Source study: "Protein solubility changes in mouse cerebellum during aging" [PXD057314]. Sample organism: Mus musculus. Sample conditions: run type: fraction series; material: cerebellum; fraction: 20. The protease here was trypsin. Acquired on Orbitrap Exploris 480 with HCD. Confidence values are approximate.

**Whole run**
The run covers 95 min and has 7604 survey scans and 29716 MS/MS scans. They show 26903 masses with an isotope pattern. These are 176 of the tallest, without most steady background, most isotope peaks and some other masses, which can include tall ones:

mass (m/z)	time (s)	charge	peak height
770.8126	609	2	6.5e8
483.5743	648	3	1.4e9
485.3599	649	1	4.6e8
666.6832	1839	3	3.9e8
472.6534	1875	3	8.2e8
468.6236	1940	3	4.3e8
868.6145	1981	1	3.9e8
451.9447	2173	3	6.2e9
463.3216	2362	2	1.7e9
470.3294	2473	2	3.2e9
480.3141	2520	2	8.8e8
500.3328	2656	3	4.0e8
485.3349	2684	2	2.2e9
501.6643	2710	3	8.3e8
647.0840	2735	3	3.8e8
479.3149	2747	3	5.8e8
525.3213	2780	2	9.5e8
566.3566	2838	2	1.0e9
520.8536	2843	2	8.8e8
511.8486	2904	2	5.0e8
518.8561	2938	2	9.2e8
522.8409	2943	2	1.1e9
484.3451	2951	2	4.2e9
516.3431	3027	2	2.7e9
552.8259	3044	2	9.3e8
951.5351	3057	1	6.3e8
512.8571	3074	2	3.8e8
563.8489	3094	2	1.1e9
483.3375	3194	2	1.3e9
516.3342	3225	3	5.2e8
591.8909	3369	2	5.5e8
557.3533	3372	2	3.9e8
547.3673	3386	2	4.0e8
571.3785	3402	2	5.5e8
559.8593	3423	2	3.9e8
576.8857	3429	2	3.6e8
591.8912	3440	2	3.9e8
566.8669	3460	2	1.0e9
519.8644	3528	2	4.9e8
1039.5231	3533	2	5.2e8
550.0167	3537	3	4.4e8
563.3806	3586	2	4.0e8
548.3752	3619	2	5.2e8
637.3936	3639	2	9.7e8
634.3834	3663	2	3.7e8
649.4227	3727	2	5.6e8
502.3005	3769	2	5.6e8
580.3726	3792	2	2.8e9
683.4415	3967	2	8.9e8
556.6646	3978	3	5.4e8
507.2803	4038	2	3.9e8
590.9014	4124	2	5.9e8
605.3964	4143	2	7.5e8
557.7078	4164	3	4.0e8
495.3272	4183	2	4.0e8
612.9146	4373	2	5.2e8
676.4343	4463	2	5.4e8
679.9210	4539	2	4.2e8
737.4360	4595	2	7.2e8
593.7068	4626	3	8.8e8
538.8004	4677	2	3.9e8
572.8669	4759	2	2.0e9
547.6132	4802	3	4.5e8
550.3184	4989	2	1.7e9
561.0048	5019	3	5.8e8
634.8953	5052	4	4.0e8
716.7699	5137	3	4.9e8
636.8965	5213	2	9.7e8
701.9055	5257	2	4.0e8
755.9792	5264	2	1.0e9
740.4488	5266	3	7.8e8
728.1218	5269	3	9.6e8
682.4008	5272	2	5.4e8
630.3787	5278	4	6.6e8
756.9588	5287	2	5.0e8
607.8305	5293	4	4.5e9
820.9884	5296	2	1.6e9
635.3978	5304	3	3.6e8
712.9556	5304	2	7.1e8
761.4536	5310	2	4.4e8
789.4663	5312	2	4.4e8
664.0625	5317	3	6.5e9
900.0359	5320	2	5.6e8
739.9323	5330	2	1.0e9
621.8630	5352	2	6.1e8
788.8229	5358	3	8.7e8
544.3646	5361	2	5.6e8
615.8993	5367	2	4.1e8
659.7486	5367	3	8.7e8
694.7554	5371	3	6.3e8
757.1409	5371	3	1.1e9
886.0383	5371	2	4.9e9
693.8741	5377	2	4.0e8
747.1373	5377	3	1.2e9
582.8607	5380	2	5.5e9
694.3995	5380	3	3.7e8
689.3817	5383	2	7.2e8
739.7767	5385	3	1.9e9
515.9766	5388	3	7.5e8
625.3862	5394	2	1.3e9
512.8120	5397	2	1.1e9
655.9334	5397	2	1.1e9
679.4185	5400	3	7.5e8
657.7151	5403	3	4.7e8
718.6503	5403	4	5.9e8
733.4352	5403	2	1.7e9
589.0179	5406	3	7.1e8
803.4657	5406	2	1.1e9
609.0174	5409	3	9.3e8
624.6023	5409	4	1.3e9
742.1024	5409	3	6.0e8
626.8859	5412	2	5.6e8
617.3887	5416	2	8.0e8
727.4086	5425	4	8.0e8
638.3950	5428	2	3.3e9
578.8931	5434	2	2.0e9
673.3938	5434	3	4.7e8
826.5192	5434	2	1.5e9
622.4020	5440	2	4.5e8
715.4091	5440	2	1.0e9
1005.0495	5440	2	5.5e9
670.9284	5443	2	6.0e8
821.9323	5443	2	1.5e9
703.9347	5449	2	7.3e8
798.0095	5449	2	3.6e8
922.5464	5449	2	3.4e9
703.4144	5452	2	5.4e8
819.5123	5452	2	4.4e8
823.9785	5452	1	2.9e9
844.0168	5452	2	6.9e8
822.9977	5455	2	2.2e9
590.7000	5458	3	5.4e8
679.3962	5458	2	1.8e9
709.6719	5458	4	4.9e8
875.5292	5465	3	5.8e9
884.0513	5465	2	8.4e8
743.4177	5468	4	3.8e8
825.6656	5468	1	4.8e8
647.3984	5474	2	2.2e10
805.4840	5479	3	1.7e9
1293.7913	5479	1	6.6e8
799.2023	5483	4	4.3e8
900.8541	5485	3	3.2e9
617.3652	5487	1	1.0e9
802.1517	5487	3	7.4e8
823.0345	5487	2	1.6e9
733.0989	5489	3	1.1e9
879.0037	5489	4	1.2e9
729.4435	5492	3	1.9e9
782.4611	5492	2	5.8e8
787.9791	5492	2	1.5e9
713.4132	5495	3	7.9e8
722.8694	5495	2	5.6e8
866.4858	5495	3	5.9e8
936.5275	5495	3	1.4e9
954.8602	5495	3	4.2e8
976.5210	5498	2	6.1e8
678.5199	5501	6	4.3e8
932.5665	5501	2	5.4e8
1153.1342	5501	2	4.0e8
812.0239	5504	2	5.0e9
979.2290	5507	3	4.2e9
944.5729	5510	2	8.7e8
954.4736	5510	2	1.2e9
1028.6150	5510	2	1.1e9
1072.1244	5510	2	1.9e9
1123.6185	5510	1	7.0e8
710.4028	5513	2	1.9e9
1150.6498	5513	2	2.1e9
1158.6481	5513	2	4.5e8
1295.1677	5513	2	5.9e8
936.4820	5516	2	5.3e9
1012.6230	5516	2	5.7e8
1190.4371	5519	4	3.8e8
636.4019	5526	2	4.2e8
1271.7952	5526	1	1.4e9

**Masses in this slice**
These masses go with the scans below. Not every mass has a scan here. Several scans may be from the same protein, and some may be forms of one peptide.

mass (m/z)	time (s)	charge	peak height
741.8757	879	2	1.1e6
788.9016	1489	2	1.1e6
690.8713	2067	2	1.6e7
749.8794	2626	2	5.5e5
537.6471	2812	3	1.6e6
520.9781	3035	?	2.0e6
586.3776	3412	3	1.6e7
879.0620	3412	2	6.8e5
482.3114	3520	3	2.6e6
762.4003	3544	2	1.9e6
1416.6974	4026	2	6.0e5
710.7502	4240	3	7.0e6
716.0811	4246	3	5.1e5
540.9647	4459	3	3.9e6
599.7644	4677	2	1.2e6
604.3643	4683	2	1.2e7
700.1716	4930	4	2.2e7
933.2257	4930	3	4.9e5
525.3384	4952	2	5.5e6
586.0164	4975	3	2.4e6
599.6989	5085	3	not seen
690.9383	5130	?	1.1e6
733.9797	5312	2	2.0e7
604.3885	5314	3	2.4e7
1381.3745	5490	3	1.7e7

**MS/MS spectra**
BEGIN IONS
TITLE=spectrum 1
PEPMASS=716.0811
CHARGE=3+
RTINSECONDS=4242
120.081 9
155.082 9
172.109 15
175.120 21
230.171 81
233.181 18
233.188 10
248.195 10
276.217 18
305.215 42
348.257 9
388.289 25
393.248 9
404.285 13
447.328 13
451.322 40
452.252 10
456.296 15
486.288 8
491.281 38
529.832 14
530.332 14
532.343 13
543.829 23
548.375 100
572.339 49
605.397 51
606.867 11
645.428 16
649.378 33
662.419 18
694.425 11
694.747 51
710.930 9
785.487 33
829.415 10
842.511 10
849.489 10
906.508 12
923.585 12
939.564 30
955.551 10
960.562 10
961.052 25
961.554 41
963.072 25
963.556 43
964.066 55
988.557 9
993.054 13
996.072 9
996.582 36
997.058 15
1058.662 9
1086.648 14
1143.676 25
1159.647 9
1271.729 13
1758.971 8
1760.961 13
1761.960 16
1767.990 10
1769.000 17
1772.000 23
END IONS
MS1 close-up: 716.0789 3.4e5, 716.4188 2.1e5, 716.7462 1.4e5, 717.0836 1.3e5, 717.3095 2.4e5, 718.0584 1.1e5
Top candidate: (+304.21)-ADK(+304.21)YGPGPM(+15.99)GPK(+304.21) (prob. 99%)
Protein: Protein bassoon (Bsn, O88737)
Marked peaks: 451.322 y1; 548.375 y2; 605.397 y3; 849.489 y5; 906.508 y6; 491.281 b2; 923.585 b3; 1086.648 b4; 543.829 b4++; 1143.676 b5; 572.339 b5++; 649.378 b7++; 785.487 y5-CH4SO; 842.511 y6-CH4SO; 939.564 y7-CH4SO; 996.582 y8-CH4SO; 1159.647 y9-CH4SO; 348.257 a1; 694.747 parent-CH4SO+++; 305.215 tag ion

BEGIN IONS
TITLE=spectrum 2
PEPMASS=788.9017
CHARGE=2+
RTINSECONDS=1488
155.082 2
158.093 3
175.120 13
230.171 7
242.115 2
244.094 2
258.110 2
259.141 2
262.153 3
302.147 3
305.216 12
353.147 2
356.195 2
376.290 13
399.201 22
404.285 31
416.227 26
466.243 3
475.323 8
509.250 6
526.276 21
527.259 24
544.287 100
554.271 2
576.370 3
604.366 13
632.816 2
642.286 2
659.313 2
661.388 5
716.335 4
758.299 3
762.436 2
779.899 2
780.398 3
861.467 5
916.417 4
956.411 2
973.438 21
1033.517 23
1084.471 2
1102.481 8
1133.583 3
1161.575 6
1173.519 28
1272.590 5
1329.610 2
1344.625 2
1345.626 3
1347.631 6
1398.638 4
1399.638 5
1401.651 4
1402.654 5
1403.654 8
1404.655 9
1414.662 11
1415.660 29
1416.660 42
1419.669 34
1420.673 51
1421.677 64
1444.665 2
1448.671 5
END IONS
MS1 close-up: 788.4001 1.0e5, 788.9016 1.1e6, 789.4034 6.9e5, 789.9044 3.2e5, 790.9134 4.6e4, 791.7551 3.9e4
Top candidate: (+304.21)-VAEGEAGDQPGSR (prob. 99%)
Protein: Target of EGR1 protein 1 (Toe1, Q9D2E2)
Marked peaks: 175.120 y1; 262.153 y2; 416.227 y4; 544.287 y5; 659.313 y6; 716.335 y7; 916.417 y9; 973.438 y10; 1102.481 y11; 1173.519 y12; 404.285 b1; 475.323 b2; 604.366 b3; 661.388 b4; 861.467 b6; 1033.517 b8; 1161.575 b9; 158.093 y1-NH3; 302.147 y3-NH3; 399.201 y4-NH3; 526.276 y5-H2O; 527.259 y5-NH3; 642.286 y6-NH3; 956.411 y10-NH3; 1084.471 y11-H2O; 376.290 a1; 576.370 a3; 1133.583 a9; 779.899 parent-H2O++; 155.082 int PG; 242.115 int PGS; 244.094 int DQ; 258.110 int AEG; 305.216 tag ion; 780.398 parent-H2O++ M+1

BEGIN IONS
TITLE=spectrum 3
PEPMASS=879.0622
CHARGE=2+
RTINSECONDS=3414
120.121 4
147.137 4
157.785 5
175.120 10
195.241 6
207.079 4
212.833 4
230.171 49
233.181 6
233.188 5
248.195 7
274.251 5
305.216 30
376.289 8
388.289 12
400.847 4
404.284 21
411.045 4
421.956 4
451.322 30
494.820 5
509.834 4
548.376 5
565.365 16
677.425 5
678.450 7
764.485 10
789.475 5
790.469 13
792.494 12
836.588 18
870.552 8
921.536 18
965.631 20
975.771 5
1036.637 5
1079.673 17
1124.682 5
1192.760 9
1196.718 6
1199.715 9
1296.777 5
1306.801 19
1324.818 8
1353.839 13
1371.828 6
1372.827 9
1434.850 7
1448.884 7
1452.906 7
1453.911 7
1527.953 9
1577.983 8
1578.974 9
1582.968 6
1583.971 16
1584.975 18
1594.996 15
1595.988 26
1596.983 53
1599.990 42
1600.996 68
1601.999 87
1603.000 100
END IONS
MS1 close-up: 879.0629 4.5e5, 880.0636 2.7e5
Top candidate: (+304.21)-VK(+304.21)ENLNK(+304.21) (prob. 99%)
Protein: FMR1-interacting protein NUFIP2 (Nufip2, Q5F2E7)
Marked peaks: 451.322 y1; 565.365 y2; 678.450 y3; 792.494 y4; 921.536 y5; 1353.839 y6; 677.425 y6++; 404.284 b1; 836.588 b2; 965.631 b3; 1079.673 b4; 1192.760 b5; 1306.801 b6; 376.289 a1; 870.552 parent-NH3++; 305.216 tag ion

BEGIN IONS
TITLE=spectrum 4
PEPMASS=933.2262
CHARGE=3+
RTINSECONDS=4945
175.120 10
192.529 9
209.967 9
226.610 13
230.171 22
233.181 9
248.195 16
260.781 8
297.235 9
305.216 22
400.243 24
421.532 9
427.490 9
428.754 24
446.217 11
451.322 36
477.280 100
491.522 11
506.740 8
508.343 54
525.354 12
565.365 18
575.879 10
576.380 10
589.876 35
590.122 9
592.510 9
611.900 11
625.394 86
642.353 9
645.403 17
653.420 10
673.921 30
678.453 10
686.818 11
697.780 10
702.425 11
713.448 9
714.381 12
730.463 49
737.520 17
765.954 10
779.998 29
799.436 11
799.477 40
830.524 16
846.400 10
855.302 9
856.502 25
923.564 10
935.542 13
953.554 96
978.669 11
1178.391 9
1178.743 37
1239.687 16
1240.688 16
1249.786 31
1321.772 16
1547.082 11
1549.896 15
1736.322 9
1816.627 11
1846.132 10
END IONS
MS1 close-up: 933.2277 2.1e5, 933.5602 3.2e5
Top candidate: (+304.21)-K(+304.21)AGLAEAPLVTGQPGPGHGK(+304.21) (prob. 99%)
Protein: Phosphatidylinositol 4-phosphate 5-kinase type-1 gamma (Pip5k1c, O70161)
Marked peaks: 451.322 y1; 508.343 y2; 645.403 y3; 702.425 y4; 799.477 y5; 400.243 y5++; 856.502 y6; 428.754 y6++; 953.554 y7; 477.280 y7++; 1239.687 y10; 737.520 b1; 978.669 b4; 525.354 b5++; 1178.743 b6; 589.876 b6++; 1249.786 b7; 625.394 b7++; 673.921 b8++; 730.463 b9++; 779.998 b10++; 830.524 b11++; 446.217 int PGPGH; 305.216 tag ion; 1240.688 y10 M+1

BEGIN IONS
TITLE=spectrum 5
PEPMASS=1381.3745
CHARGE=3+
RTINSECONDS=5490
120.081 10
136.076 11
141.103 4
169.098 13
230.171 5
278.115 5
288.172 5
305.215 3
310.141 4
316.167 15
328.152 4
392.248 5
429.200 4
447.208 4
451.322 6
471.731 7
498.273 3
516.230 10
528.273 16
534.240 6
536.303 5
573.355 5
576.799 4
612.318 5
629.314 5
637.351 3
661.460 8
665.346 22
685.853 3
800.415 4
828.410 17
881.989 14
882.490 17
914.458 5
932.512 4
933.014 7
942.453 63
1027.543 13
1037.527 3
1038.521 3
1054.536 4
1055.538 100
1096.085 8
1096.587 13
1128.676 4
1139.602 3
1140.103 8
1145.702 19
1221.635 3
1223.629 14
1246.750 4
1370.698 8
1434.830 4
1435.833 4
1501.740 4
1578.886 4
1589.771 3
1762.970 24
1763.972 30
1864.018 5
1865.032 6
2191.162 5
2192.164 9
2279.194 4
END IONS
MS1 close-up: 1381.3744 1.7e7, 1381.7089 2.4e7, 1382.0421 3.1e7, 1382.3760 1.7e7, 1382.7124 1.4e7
Top candidate: (+304.21)-SGSEYNLPAFMSLYSPTETPSGSSTTPSSGRPLK(+304.21) (prob. 99%)
Protein: Protein bassoon (Bsn, O88737)
Marked peaks: 451.322 y1; 661.460 y3; 1145.702 y8; 573.355 y8++; 1246.750 y9; 1434.830 y11; 1578.886 y13; 1762.970 y15; 881.989 y15++; 1864.018 y16; 932.512 y16++; 2191.162 y19; 1096.085 y19++; 1139.602 y20++; 392.248 b1; 536.303 b3; 665.346 b4; 828.410 b5; 942.453 b6; 1055.538 b7; 1223.629 b9; 1370.698 b10; 1501.740 b11; 1128.676 y8-NH3; 1037.527 b7-H2O; 637.351 a4; 800.415 a5; 914.458 a6; 1027.543 a7; 141.103 int PA-CO; 169.098 int PA; 278.115 int YN; 310.141 int PTE-H2O; 316.167 int PAF; 328.152 int PTE; 429.200 int PTET; 447.208 int PAFM; 534.240 int PAFMS; 120.081 immonium F; 136.076 immonium Y; 305.215 tag ion; 882.490 y15++ M+1; 933.014 y16++ M+1; 1038.521 b7-H2O M+1; 1096.587 y19++ M+1; 1140.103 y20++ M+1; 1435.833 y11 M+1; 1763.972 y15 M+1; 1865.032 y16 M+1; 2192.164 y19 M+1

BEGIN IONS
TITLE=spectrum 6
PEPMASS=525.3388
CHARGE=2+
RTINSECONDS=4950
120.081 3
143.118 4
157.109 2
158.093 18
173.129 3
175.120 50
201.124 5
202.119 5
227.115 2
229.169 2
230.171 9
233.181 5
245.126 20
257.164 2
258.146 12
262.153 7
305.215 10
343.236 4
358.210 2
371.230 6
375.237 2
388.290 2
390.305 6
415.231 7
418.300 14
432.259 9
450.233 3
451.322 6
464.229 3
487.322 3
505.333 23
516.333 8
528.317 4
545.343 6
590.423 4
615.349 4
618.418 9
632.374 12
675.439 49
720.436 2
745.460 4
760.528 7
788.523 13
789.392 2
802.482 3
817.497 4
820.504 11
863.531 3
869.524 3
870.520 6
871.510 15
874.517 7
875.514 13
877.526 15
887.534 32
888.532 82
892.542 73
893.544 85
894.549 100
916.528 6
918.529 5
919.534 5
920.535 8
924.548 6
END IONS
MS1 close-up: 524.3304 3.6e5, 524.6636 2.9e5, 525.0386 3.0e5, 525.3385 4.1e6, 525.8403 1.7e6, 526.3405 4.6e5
Top candidate: (+304.21)-LSLGLSR (prob. 99%)
Protein: PDZ and LIM domain protein 7 (Pdlim7, Q3TJD7)
Marked peaks: 175.120 y1; 262.153 y2; 375.237 y3; 432.259 y4; 545.343 y5; 632.374 y6; 418.300 b1; 505.333 b2; 618.418 b3; 675.439 b4; 788.523 b5; 157.109 y1-H2O; 158.093 y1-NH3; 245.126 y2-NH3; 358.210 y3-NH3; 415.231 y4-NH3; 528.317 y5-NH3; 615.349 y6-NH3; 487.322 b2-H2O; 390.305 a1; 590.423 a3; 760.528 a5; 516.333 parent-H2O++; 258.146 int SLG; 371.230 int SLGL; 305.215 tag ion

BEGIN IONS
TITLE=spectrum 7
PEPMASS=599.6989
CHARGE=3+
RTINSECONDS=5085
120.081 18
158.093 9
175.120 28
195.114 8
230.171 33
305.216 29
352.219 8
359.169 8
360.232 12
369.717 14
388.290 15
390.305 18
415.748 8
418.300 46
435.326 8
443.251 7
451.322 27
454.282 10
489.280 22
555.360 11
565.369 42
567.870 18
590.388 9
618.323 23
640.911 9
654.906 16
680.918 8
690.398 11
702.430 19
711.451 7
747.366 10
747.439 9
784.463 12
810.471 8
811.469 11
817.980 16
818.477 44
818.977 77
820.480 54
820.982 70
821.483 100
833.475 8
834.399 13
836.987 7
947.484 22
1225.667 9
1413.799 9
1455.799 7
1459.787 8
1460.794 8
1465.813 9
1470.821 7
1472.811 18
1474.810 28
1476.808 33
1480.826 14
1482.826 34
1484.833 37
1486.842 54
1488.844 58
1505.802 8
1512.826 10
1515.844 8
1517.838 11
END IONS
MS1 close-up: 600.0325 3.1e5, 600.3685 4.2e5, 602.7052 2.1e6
Top candidate: (+304.21)-LK(+304.21)LSEELSGGR (prob. 99%)
Protein: Actin-related protein 3 (Actr3, Q99JY9)
Marked peaks: 175.120 y1; 489.280 y5; 618.323 y6; 747.366 y7; 834.399 y8; 947.484 y9; 690.398 y10++; 418.300 b1; 590.388 b5++; 654.906 b6++; 711.451 b7++; 158.093 y1-NH3; 359.169 y4-NH3; 390.305 a1; 305.216 tag ion

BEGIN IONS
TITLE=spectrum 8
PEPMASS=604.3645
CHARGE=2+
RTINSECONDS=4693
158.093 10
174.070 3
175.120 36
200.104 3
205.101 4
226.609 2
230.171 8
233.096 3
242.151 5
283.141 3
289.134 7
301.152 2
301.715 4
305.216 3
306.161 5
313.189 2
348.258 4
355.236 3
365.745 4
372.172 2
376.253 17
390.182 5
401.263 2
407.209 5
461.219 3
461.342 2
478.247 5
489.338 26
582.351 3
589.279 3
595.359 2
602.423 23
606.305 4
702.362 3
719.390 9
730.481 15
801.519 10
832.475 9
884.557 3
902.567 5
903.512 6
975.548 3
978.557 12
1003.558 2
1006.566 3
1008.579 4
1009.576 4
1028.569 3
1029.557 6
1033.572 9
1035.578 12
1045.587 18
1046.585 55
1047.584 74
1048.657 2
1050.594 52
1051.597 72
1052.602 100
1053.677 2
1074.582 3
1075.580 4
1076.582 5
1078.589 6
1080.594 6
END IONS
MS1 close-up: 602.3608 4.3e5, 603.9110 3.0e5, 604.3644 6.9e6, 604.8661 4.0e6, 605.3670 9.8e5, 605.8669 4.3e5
Top candidate: (+304.21)-AILQATMR (prob. 99%)
Protein: Aminoacyl tRNA synthase complex-interacting multifunctional protein 1 (Aimp1, P31230)
Marked peaks: 175.120 y1; 306.161 y2; 407.209 y3; 478.247 y4; 606.305 y5; 719.390 y6; 832.475 y7; 376.253 b1; 489.338 b2; 602.423 b3; 730.481 b4; 801.519 b5; 902.567 b6; 158.093 y1-NH3; 289.134 y2-NH3; 390.182 y3-NH3; 461.219 y4-NH3; 589.279 y5-NH3; 702.362 y6-NH3; 884.557 b6-H2O; 348.258 a1; 461.342 a2; 595.359 parent-H2O++; 283.141 int QAT-H2O; 301.152 int QAT; 313.189 int LQA; 355.236 int ILQ; 305.216 tag ion

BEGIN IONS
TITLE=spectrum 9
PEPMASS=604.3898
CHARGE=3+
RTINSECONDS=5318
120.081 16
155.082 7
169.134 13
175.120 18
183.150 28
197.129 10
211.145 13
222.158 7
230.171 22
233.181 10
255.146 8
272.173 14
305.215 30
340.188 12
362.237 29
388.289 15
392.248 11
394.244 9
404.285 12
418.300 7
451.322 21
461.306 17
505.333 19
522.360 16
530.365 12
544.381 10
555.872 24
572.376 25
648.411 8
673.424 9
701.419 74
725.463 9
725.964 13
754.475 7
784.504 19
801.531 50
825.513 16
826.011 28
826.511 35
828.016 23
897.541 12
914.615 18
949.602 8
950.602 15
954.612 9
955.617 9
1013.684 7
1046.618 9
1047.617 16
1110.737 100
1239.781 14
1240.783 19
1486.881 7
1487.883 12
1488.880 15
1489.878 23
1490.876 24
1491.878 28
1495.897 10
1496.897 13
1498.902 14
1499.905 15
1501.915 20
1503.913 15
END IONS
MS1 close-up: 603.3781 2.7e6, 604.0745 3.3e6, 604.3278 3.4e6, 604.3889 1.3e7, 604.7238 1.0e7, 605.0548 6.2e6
Top candidate: (+304.21)-GPLEPVLPK(+304.21)PR (prob. 99%)
Protein: RanBP-type and C3HC4-type zinc finger-containing protein 1 (Rbck1, Q9WUB0)
Marked peaks: 175.120 y1; 272.173 y2; 801.531 y4; 914.615 y5; 1013.684 y6; 1110.737 y7; 555.872 y7++; 1239.781 y8; 725.463 y10++; 362.237 b1; 572.376 b3; 701.419 b4; 897.541 b6; 255.146 y2-NH3; 784.504 y4-NH3; 544.381 a3; 673.424 a4; 340.188 int PLE; 305.215 tag ion; 725.964 y10++ M+1; 1240.783 y8 M+1

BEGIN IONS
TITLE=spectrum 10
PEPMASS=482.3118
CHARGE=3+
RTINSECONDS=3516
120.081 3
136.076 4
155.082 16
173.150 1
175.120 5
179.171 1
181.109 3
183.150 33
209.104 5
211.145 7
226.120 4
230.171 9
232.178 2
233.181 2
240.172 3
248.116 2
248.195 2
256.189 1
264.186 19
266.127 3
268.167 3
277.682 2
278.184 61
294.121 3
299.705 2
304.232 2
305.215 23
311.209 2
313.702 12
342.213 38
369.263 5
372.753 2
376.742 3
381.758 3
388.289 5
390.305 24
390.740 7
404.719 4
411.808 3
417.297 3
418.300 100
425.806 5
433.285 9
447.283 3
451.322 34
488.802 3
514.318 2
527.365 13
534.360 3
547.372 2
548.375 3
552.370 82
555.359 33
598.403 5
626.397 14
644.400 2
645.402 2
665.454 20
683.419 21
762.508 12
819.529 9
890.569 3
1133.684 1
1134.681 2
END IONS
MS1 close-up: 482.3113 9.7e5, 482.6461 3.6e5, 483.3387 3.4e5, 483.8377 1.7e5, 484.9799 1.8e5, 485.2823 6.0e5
Top candidate: (+304.21)-IHAGPITK(+304.21) (prob. 99%)
Protein: 26S proteasome regulatory subunit 10B (Psmc6, P62334)
Marked peaks: 451.322 y1; 552.370 y2; 665.454 y3; 762.508 y4; 381.758 y4++; 819.529 y5; 890.569 y6; 514.318 y7++; 418.300 b1; 555.359 b2; 278.184 b2++; 626.397 b3; 313.702 b3++; 683.419 b4; 342.213 b4++; 390.740 b5++; 447.283 b6++; 534.360 y2-H2O; 372.753 y4-H2O++; 488.802 b7-H2O++; 390.305 a1; 527.365 a2; 598.403 a3; 155.082 int GP; 181.109 int HA-CO; 183.150 int PI-CO; 209.104 int HA; 211.145 int PI; 226.120 int AGP; 266.127 int HAG; 268.167 int GPI; 305.215 tag ion

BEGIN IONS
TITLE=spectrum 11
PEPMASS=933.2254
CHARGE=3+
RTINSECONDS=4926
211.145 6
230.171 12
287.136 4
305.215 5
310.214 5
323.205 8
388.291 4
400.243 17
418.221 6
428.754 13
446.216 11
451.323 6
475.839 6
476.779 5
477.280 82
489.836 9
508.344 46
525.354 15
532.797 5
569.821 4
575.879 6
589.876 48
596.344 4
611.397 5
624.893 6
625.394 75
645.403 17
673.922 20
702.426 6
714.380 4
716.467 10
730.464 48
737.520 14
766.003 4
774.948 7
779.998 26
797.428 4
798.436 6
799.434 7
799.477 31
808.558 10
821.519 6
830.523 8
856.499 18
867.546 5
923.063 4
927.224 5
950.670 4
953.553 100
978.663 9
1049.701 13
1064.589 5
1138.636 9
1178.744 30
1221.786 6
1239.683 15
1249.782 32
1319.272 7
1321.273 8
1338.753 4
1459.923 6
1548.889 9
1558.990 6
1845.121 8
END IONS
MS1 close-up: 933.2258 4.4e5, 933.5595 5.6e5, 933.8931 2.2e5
Same precursor as scan 4 and at about the same time. The peaks in common include scan 4's y4, y5, y5++, y6, y6++, y7, y7++ and y10.
Top candidate: (+304.21)-K(+304.21)AGLAEAPLVTGQPGPGHGK(+304.21) (prob. 99%)
Protein: Phosphatidylinositol 4-phosphate 5-kinase type-1 gamma (Pip5k1c, O70161)
Marked peaks: 451.323 y1; 508.344 y2; 645.403 y3; 323.205 y3++; 702.426 y4; 799.477 y5; 400.243 y5++; 856.499 y6; 428.754 y6++; 953.553 y7; 477.280 y7++; 1138.636 y9; 569.821 y9++; 1239.683 y10; 1338.753 y11; 1548.889 y13; 774.948 y13++; 737.520 b1; 808.558 b2; 978.663 b4; 489.836 b4++; 1049.701 b5; 525.354 b5++; 1178.744 b6; 589.876 b6++; 1249.782 b7; 625.394 b7++; 673.922 b8++; 1459.923 b9; 730.464 b9++; 1558.990 b10; 779.998 b10++; 830.523 b11++; 1845.121 b13; 923.063 b13++; 1064.589 y8-NH3; 532.797 y8-NH3++; 821.519 b11-H2O++; 950.670 a4; 1221.786 a7; 927.224 parent-H2O+++; 211.145 int PL; 287.136 int TGQ; 310.214 int PLV; 446.216 int PGPGH; 596.344 int PLVTGQ; 305.215 tag ion

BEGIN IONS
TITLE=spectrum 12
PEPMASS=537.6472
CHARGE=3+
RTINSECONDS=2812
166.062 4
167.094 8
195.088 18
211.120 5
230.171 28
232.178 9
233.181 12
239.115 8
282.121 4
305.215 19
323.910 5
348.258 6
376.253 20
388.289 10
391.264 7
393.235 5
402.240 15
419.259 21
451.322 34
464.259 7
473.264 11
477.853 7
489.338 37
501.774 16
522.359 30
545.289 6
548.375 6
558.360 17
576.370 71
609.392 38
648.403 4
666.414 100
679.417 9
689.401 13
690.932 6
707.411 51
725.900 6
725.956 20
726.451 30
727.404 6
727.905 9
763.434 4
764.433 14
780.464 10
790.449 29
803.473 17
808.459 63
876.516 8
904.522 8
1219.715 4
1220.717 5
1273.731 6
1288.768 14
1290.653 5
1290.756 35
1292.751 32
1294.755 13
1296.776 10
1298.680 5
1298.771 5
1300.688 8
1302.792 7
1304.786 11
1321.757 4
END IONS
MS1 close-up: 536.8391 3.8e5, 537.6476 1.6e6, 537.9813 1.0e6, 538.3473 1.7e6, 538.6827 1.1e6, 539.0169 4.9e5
Top candidate: (+304.21)-ALSMTHGSAK(+304.21) (prob. 99%)
Protein: Sodium-dependent phosphate transporter 2 (Slc20a2, Q80UP8)
Marked peaks: 451.322 y1; 522.359 y2; 609.392 y3; 666.414 y4; 803.473 y5; 402.240 y5++; 904.522 y6; 376.253 b1; 489.338 b2; 576.370 b3; 707.411 b4; 808.459 b5; 473.264 b6++; 501.774 b7++; 545.289 b8++; 648.403 y4-H2O; 393.235 y5-H2O++; 558.360 b3-H2O; 689.401 b4-H2O; 790.449 b5-H2O; 464.259 b6-H2O++; 348.258 a1; 548.375 a3; 679.417 a4; 780.464 a5; 167.094 int HG-CO; 195.088 int HG; 211.120 int TH-CO; 239.115 int TH; 282.121 int HGS; 305.215 tag ion

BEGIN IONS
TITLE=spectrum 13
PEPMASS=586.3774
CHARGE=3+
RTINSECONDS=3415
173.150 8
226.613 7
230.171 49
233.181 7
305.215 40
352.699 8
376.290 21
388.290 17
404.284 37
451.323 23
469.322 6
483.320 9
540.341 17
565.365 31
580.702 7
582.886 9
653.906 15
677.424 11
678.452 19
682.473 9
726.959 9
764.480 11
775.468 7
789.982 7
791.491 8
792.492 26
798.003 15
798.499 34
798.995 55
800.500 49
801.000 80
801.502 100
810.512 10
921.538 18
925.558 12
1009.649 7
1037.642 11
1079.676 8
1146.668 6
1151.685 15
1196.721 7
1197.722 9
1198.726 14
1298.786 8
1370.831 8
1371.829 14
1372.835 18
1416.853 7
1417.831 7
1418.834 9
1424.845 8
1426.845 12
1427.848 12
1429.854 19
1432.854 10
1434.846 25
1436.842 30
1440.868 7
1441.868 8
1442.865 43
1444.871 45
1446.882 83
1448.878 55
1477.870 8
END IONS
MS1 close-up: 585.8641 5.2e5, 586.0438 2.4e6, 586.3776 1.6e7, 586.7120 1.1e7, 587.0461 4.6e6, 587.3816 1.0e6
The same neutral mass as scan 3, in a different charge state and at about the same time. Shared peaks include that scan's b1, b4, y1, y2, y3, y4, y5 and y6++.
Top candidate: (+304.21)-VK(+304.21)ENLNK(+304.21) (prob. 99%)
Protein: FMR1-interacting protein NUFIP2 (Nufip2, Q5F2E7)
Marked peaks: 451.323 y1; 565.365 y2; 678.452 y3; 792.492 y4; 921.538 y5; 677.424 y6++; 404.284 b1; 483.320 b3++; 1079.676 b4; 540.341 b4++; 653.906 b6++; 775.468 y4-NH3; 376.290 a1; 580.702 parent-NH3+++; 305.215 tag ion

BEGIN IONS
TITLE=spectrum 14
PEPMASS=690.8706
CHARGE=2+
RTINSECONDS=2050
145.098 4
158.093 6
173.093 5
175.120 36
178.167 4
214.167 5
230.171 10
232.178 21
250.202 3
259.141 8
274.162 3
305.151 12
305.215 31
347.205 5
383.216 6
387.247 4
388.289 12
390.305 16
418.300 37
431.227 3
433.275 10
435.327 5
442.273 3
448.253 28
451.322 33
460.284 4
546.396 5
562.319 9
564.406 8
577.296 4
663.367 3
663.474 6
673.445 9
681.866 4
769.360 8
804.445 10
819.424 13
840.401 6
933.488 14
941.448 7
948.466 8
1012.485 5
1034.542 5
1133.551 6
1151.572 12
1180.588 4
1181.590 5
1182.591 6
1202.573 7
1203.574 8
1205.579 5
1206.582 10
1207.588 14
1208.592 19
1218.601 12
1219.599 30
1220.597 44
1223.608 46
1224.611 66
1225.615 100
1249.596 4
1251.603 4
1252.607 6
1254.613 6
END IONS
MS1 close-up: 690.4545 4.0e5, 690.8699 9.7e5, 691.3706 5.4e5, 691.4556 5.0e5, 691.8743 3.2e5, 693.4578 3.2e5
Top candidate: (+304.21)-QEELETATR (prob. 99%)
Protein: Glycerol-3-phosphate dehydrogenase, mitochondrial (Gpd2, Q64521)
Marked peaks: 175.120 y1; 347.205 y3; 448.253 y4; 577.296 y5; 819.424 y7; 948.466 y8; 433.275 b1; 562.319 b2; 804.445 b4; 933.488 b5; 1034.542 b6; 158.093 y1-NH3; 259.141 y2-NH3; 431.227 y4-NH3; 663.367 a3; 681.866 parent-H2O++; 305.215 tag ion

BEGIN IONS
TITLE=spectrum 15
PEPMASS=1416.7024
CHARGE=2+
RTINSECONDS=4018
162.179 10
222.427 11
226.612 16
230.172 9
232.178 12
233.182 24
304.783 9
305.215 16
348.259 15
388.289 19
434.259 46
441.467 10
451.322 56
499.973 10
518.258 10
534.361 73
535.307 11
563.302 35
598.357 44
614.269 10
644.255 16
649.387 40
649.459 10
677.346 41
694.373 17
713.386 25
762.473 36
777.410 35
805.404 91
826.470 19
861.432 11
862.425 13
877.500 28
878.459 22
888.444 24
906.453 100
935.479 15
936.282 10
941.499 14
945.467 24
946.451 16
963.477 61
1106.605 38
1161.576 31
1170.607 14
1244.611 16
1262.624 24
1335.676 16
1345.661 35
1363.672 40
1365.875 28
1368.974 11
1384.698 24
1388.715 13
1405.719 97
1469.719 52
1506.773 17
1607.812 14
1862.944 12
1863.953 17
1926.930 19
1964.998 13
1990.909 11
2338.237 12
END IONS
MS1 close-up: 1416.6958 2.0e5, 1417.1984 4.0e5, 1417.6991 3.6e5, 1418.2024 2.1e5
Top candidate: (+304.21)-EENQTGPTTTPSDTQDLDM(+15.99)K(+304.21) (prob. 99%)
Protein: Paralemmin-1 (Palm, Q9Z0P4)
Marked peaks: 451.322 y1; 598.357 y2; 713.386 y3; 826.470 y4; 941.499 y5; 1170.607 y7; 1469.719 y10; 1926.930 y15; 434.259 b1; 563.302 b2; 677.346 b3; 805.404 b4; 906.453 b5; 963.477 b6; 1161.576 b8; 1262.624 b9; 1363.672 b10; 534.361 y2-CH4SO; 649.387 y3-CH4SO; 762.473 y4-CH4SO; 877.500 y5-CH4SO; 1106.605 y7-CH4SO; 1405.719 y10-CH4SO; 1506.773 y11-CH4SO; 1607.812 y12-CH4SO; 1862.944 y15-CH4SO; 888.444 b5-H2O; 945.467 b6-H2O; 946.451 b6-NH3; 1244.611 b9-H2O; 1345.661 b10-H2O; 535.307 a2; 777.410 a4; 878.459 a5; 935.479 a6; 1335.676 a10; 1384.698 parent-CH4SO++; 644.255 int PSDTQD; 305.215 tag ion; 1863.953 y15-CH4SO M+1

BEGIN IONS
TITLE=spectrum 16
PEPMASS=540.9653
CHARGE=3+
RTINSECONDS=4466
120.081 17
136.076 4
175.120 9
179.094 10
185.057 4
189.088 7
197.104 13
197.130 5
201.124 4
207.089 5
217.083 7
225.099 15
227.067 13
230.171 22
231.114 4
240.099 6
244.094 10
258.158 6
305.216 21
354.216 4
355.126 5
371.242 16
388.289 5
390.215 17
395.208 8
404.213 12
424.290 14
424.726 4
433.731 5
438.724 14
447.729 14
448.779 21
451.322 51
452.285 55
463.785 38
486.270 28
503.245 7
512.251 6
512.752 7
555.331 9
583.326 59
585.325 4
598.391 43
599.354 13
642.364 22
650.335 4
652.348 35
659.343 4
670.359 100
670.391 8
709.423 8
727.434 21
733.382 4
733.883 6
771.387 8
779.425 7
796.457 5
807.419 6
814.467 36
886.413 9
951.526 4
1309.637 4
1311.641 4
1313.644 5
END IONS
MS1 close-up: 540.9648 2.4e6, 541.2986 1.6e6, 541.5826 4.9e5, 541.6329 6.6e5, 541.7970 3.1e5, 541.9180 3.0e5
Top candidate: (+304.21)-FMSHSEFK(+304.21) (prob. 99%)
Protein: Stalled ribosome sensor GCN1 (Gcn1, E9PVA8)
Marked peaks: 451.322 y1; 598.391 y2; 727.434 y3; 814.467 y4; 951.526 y5; 452.285 b1; 583.326 b2; 670.359 b3; 807.419 b4; 404.213 b4++; 447.729 b5++; 512.251 b6++; 709.423 y3-H2O; 796.457 y4-H2O; 652.348 b3-H2O; 395.208 b4-H2O++; 438.724 b5-H2O++; 503.245 b6-H2O++; 424.290 a1; 555.331 a2; 642.364 a3; 779.425 a4; 189.088 int SE-CO; 197.104 int SH-CO; 207.089 int SH-H2O; 217.083 int SE; 225.099 int SH; 120.081 immonium F; 305.216 tag ion; 512.752 b6++ M+1

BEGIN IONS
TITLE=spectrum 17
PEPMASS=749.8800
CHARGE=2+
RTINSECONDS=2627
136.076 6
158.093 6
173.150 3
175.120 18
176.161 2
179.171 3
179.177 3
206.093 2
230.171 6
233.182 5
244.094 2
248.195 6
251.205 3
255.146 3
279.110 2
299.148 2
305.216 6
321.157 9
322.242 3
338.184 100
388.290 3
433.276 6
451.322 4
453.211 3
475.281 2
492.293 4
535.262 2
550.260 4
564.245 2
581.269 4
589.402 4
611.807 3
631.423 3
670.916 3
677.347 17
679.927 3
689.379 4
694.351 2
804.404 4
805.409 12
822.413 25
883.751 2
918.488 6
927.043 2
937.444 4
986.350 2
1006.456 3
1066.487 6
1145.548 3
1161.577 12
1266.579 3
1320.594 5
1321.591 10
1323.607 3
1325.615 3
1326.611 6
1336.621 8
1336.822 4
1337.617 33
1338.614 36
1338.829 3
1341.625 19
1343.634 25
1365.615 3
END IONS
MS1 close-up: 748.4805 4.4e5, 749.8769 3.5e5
Top candidate: (+304.21)-QEDQLQDYR (prob. 99%)
Protein: Protein GOLM2 (Golm2, Q6P2L7)
Marked peaks: 175.120 y1; 338.184 y2; 453.211 y3; 581.269 y4; 694.351 y5; 822.413 y6; 937.444 y7; 1066.487 y8; 433.276 b1; 677.347 b3; 805.409 b4; 918.488 b5; 1161.577 b7; 158.093 y1-NH3; 321.157 y2-NH3; 564.245 y4-NH3; 804.404 y6-H2O; 244.094 int DQ; 136.076 immonium Y; 305.216 tag ion

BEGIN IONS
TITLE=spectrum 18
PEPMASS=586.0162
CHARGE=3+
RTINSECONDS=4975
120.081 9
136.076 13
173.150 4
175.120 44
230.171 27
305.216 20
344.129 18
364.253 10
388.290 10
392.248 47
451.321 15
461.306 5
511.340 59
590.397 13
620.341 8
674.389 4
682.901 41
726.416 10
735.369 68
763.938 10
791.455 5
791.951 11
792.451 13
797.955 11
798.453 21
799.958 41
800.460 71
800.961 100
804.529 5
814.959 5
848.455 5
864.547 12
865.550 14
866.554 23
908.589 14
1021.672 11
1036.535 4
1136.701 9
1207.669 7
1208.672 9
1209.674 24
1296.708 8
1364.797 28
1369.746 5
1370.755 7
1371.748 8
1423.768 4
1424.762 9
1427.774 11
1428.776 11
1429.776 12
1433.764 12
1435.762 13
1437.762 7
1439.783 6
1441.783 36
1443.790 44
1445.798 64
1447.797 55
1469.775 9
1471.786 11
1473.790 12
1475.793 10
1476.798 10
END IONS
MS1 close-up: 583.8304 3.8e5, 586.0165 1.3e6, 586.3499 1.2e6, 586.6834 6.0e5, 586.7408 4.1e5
Top candidate: (+304.21)-SPMDLSTIK(+304.21)R (prob. 99%)
Protein: Histone acetyltransferase p300 (Ep300, B2RWS6)
Marked peaks: 175.120 y1; 908.589 y5; 1021.672 y6; 511.340 y6++; 1136.701 y7; 1364.797 y9; 682.901 y9++; 392.248 b1; 620.341 b3; 735.369 b4; 848.455 b5; 1036.535 b7; 590.397 y2-NH3; 804.529 y4-NH3; 674.389 y9-NH3++; 364.253 a1; 461.306 a2; 344.129 int PMD; 305.216 tag ion

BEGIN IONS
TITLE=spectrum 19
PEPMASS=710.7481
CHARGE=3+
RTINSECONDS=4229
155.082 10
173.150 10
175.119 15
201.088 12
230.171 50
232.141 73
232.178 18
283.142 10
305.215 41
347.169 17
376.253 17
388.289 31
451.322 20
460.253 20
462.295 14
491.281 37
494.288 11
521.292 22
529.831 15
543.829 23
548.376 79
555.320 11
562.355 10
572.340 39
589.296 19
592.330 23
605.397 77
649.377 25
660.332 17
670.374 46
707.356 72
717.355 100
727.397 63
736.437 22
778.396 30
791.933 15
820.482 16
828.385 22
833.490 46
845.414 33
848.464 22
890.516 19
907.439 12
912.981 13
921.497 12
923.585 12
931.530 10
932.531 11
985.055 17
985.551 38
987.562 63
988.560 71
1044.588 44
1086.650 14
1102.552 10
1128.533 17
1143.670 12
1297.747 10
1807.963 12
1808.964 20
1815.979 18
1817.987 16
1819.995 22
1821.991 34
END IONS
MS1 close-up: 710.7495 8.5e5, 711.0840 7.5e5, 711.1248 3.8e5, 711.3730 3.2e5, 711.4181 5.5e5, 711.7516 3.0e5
Compared with scan 1, the neutral mass is about 16.00 Da lighter. Shared peaks include that scan's b4, b4++, b5, b5++, b7++, y1, y2 and y3. Moved by the same mass: scan 1's y5 to 833.490, y6 to 890.516.
Top candidate: (+304.21)-ADK(+304.21)YGPGPMGPK(+304.21) (prob. 99%)
Protein: Protein bassoon (Bsn, O88737)
Marked peaks: 451.322 y1; 548.376 y2; 605.397 y3; 736.437 y4; 833.490 y5; 890.516 y6; 987.562 y7; 494.288 y7++; 1044.588 y8; 820.482 y10++; 376.253 b1; 491.281 b2; 923.585 b3; 462.295 b3++; 1086.650 b4; 543.829 b4++; 1143.670 b5; 572.340 b5++; 1297.747 b7; 649.377 b7++; 791.933 b10++; 305.215 tag ion; 988.560 y7 M+1

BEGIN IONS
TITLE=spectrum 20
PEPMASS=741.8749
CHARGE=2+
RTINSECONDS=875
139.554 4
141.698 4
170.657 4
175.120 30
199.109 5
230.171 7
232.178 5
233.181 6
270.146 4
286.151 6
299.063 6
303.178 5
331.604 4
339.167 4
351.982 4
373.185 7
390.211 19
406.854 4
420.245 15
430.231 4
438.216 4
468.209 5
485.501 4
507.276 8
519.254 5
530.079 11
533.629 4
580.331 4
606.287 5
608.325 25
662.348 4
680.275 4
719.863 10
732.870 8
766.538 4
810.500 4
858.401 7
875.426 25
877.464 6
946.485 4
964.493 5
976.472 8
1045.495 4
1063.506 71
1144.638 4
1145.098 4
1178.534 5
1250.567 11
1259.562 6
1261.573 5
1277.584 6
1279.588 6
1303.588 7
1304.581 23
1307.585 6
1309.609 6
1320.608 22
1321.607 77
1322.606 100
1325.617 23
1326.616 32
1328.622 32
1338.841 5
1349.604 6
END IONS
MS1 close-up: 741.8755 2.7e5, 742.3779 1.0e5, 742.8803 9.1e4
Top candidate: (+304.21)-DSTPTASESQR (prob. 99%)
Protein: Protein bassoon (Bsn, O88737)
Marked peaks: 175.120 y1; 303.178 y2; 390.211 y3; 519.254 y4; 606.287 y5; 339.167 y6++; 875.426 y8; 438.216 y8++; 976.472 y9; 1063.506 y10; 420.245 b1; 507.276 b2; 608.325 b3; 877.464 b6; 964.493 b7; 286.151 y2-NH3; 373.185 y3-NH3; 858.401 y8-NH3; 1045.495 y10-H2O; 946.485 b7-H2O; 580.331 a3; 732.870 parent-H2O++; 270.146 int PTA

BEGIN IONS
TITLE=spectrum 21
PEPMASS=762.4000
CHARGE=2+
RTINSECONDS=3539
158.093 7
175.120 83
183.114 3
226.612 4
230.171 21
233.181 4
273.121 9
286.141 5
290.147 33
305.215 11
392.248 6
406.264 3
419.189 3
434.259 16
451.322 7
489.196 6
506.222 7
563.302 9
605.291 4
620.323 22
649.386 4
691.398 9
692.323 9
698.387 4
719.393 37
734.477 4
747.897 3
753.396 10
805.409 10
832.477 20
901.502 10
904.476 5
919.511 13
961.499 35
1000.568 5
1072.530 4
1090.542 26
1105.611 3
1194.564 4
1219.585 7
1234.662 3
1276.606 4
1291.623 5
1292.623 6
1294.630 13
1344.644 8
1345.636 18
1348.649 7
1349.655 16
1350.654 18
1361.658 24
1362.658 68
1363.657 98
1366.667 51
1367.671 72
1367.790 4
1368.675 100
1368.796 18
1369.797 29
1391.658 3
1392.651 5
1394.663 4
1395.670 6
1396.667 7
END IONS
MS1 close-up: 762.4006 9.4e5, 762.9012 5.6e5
Top candidate: (+304.21)-EEGVISVSEDR (prob. 99%)
Protein: WD repeat and FYVE domain-containing protein 2 (Wdfy2, Q8BUB4)
Marked peaks: 175.120 y1; 290.147 y2; 419.189 y3; 506.222 y4; 605.291 y5; 692.323 y6; 805.409 y7; 904.476 y8; 961.499 y9; 1090.542 y10; 434.259 b1; 563.302 b2; 620.323 b3; 719.393 b4; 832.477 b5; 919.511 b6; 1105.611 b8; 1234.662 b9; 158.093 y1-NH3; 273.121 y2-NH3; 489.196 y4-NH3; 1072.530 y10-H2O; 901.502 b6-H2O; 1000.568 b7-H2O; 406.264 a1; 691.398 a4; 753.396 parent-H2O++; 286.141 int EGV; 305.215 tag ion

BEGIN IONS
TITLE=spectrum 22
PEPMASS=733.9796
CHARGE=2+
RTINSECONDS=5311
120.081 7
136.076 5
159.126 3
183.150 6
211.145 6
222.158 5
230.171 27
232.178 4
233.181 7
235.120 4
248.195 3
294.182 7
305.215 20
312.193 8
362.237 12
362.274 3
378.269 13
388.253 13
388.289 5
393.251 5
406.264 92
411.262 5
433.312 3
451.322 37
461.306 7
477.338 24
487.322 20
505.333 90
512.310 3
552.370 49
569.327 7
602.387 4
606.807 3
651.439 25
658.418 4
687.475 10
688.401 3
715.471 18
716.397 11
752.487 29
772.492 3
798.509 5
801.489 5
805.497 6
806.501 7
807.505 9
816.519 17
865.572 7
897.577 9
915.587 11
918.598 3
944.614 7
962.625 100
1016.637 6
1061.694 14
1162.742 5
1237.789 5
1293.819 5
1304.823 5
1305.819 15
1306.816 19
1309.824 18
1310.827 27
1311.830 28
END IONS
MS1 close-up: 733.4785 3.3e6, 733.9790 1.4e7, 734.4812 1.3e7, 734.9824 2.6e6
Top candidate: (+304.21)-TVPLTVTK(+304.21) (prob. 99%)
Protein: Target of EGR1 protein 1 (Toe1, Q9D2E2)
Marked peaks: 451.322 y1; 552.370 y2; 651.439 y3; 752.487 y4; 865.572 y5; 962.625 y6; 1061.694 y7; 406.264 b1; 505.333 b2; 602.387 b3; 715.471 b4; 816.519 b5; 915.587 b6; 1016.637 b7; 433.312 y1-H2O; 944.614 y6-H2O; 487.322 b2-H2O; 798.509 b5-H2O; 897.577 b6-H2O; 378.269 a1; 477.338 a2; 687.475 a4; 183.150 int PL-CO; 211.145 int PL; 294.182 int PLT-H2O; 312.193 int PLT; 411.262 int VPLT; 512.310 int PLTVT; 305.215 tag ion

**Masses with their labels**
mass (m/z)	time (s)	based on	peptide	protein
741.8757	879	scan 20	(+304.21)-DSTPTASESQR	Bsn
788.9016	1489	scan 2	(+304.21)-VAEGEAGDQPGSR	Toe1
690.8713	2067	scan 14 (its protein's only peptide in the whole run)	(+304.21)-QEELETATR	Gpd2 (rests on one peptide)
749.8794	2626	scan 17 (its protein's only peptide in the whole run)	(+304.21)-QEDQLQDYR	Golm2 (rests on one peptide)
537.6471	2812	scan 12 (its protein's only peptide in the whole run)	(+304.21)-ALSMTHGSAK(+304.21)	Slc20a2 (rests on one peptide)
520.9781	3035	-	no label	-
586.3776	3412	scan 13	(+304.21)-VK(+304.21)ENLNK(+304.21)	Nufip2
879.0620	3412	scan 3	(+304.21)-VK(+304.21)ENLNK(+304.21)	Nufip2
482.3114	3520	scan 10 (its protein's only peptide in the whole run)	(+304.21)-IHAGPITK(+304.21)	Psmc6 (rests on one peptide)
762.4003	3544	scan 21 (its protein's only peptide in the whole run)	(+304.21)-EEGVISVSEDR	Wdfy2 (rests on one peptide)
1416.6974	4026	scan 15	(+304.21)-EENQTGPTTTPSDTQDLDM(+15.99)K(+304.21)	Palm
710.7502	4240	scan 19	(+304.21)-ADK(+304.21)YGPGPMGPK(+304.21)	Bsn
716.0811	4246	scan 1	(+304.21)-ADK(+304.21)YGPGPM(+15.99)GPK(+304.21)	Bsn
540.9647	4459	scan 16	(+304.21)-FMSHSEFK(+304.21)	Gcn1
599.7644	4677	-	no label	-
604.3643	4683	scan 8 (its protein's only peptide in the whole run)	(+304.21)-AILQATMR	Aimp1 (rests on one peptide)
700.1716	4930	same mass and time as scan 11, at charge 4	(+304.21)-K(+304.21)AGLAEAPLVTGQPGPGHGK(+304.21)	Pip5k1c
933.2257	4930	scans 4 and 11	(+304.21)-K(+304.21)AGLAEAPLVTGQPGPGHGK(+304.21)	Pip5k1c
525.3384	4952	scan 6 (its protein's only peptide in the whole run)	(+304.21)-LSLGLSR	Pdlim7 (rests on one peptide)
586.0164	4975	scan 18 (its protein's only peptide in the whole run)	(+304.21)-SPMDLSTIK(+304.21)R	Ep300 (rests on one peptide)
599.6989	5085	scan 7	(+304.21)-LK(+304.21)LSEELSGGR	Actr3
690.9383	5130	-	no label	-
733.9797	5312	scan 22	(+304.21)-TVPLTVTK(+304.21)	Toe1
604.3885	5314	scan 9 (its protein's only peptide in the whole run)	(+304.21)-GPLEPVLPK(+304.21)PR	Rbck1 (rests on one peptide)
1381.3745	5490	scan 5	(+304.21)-SGSEYNLPAFMSLYSPTETPSGSSTTPSSGRPLK(+304.21)	Bsn

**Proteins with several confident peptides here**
- Scans 1, 5, 19 and 20: 3 peptides of Protein bassoon (Bsn, O88737). These scans cover residues 1159-1192, 3252-3262 and 3340-3351 of its 3942 residues.
- Scans 2 and 22: 2 peptides of Target of EGR1 protein 1 (Toe1, Q9D2E2). These scans cover residues 385-397 and 483-490 of its 511 residues.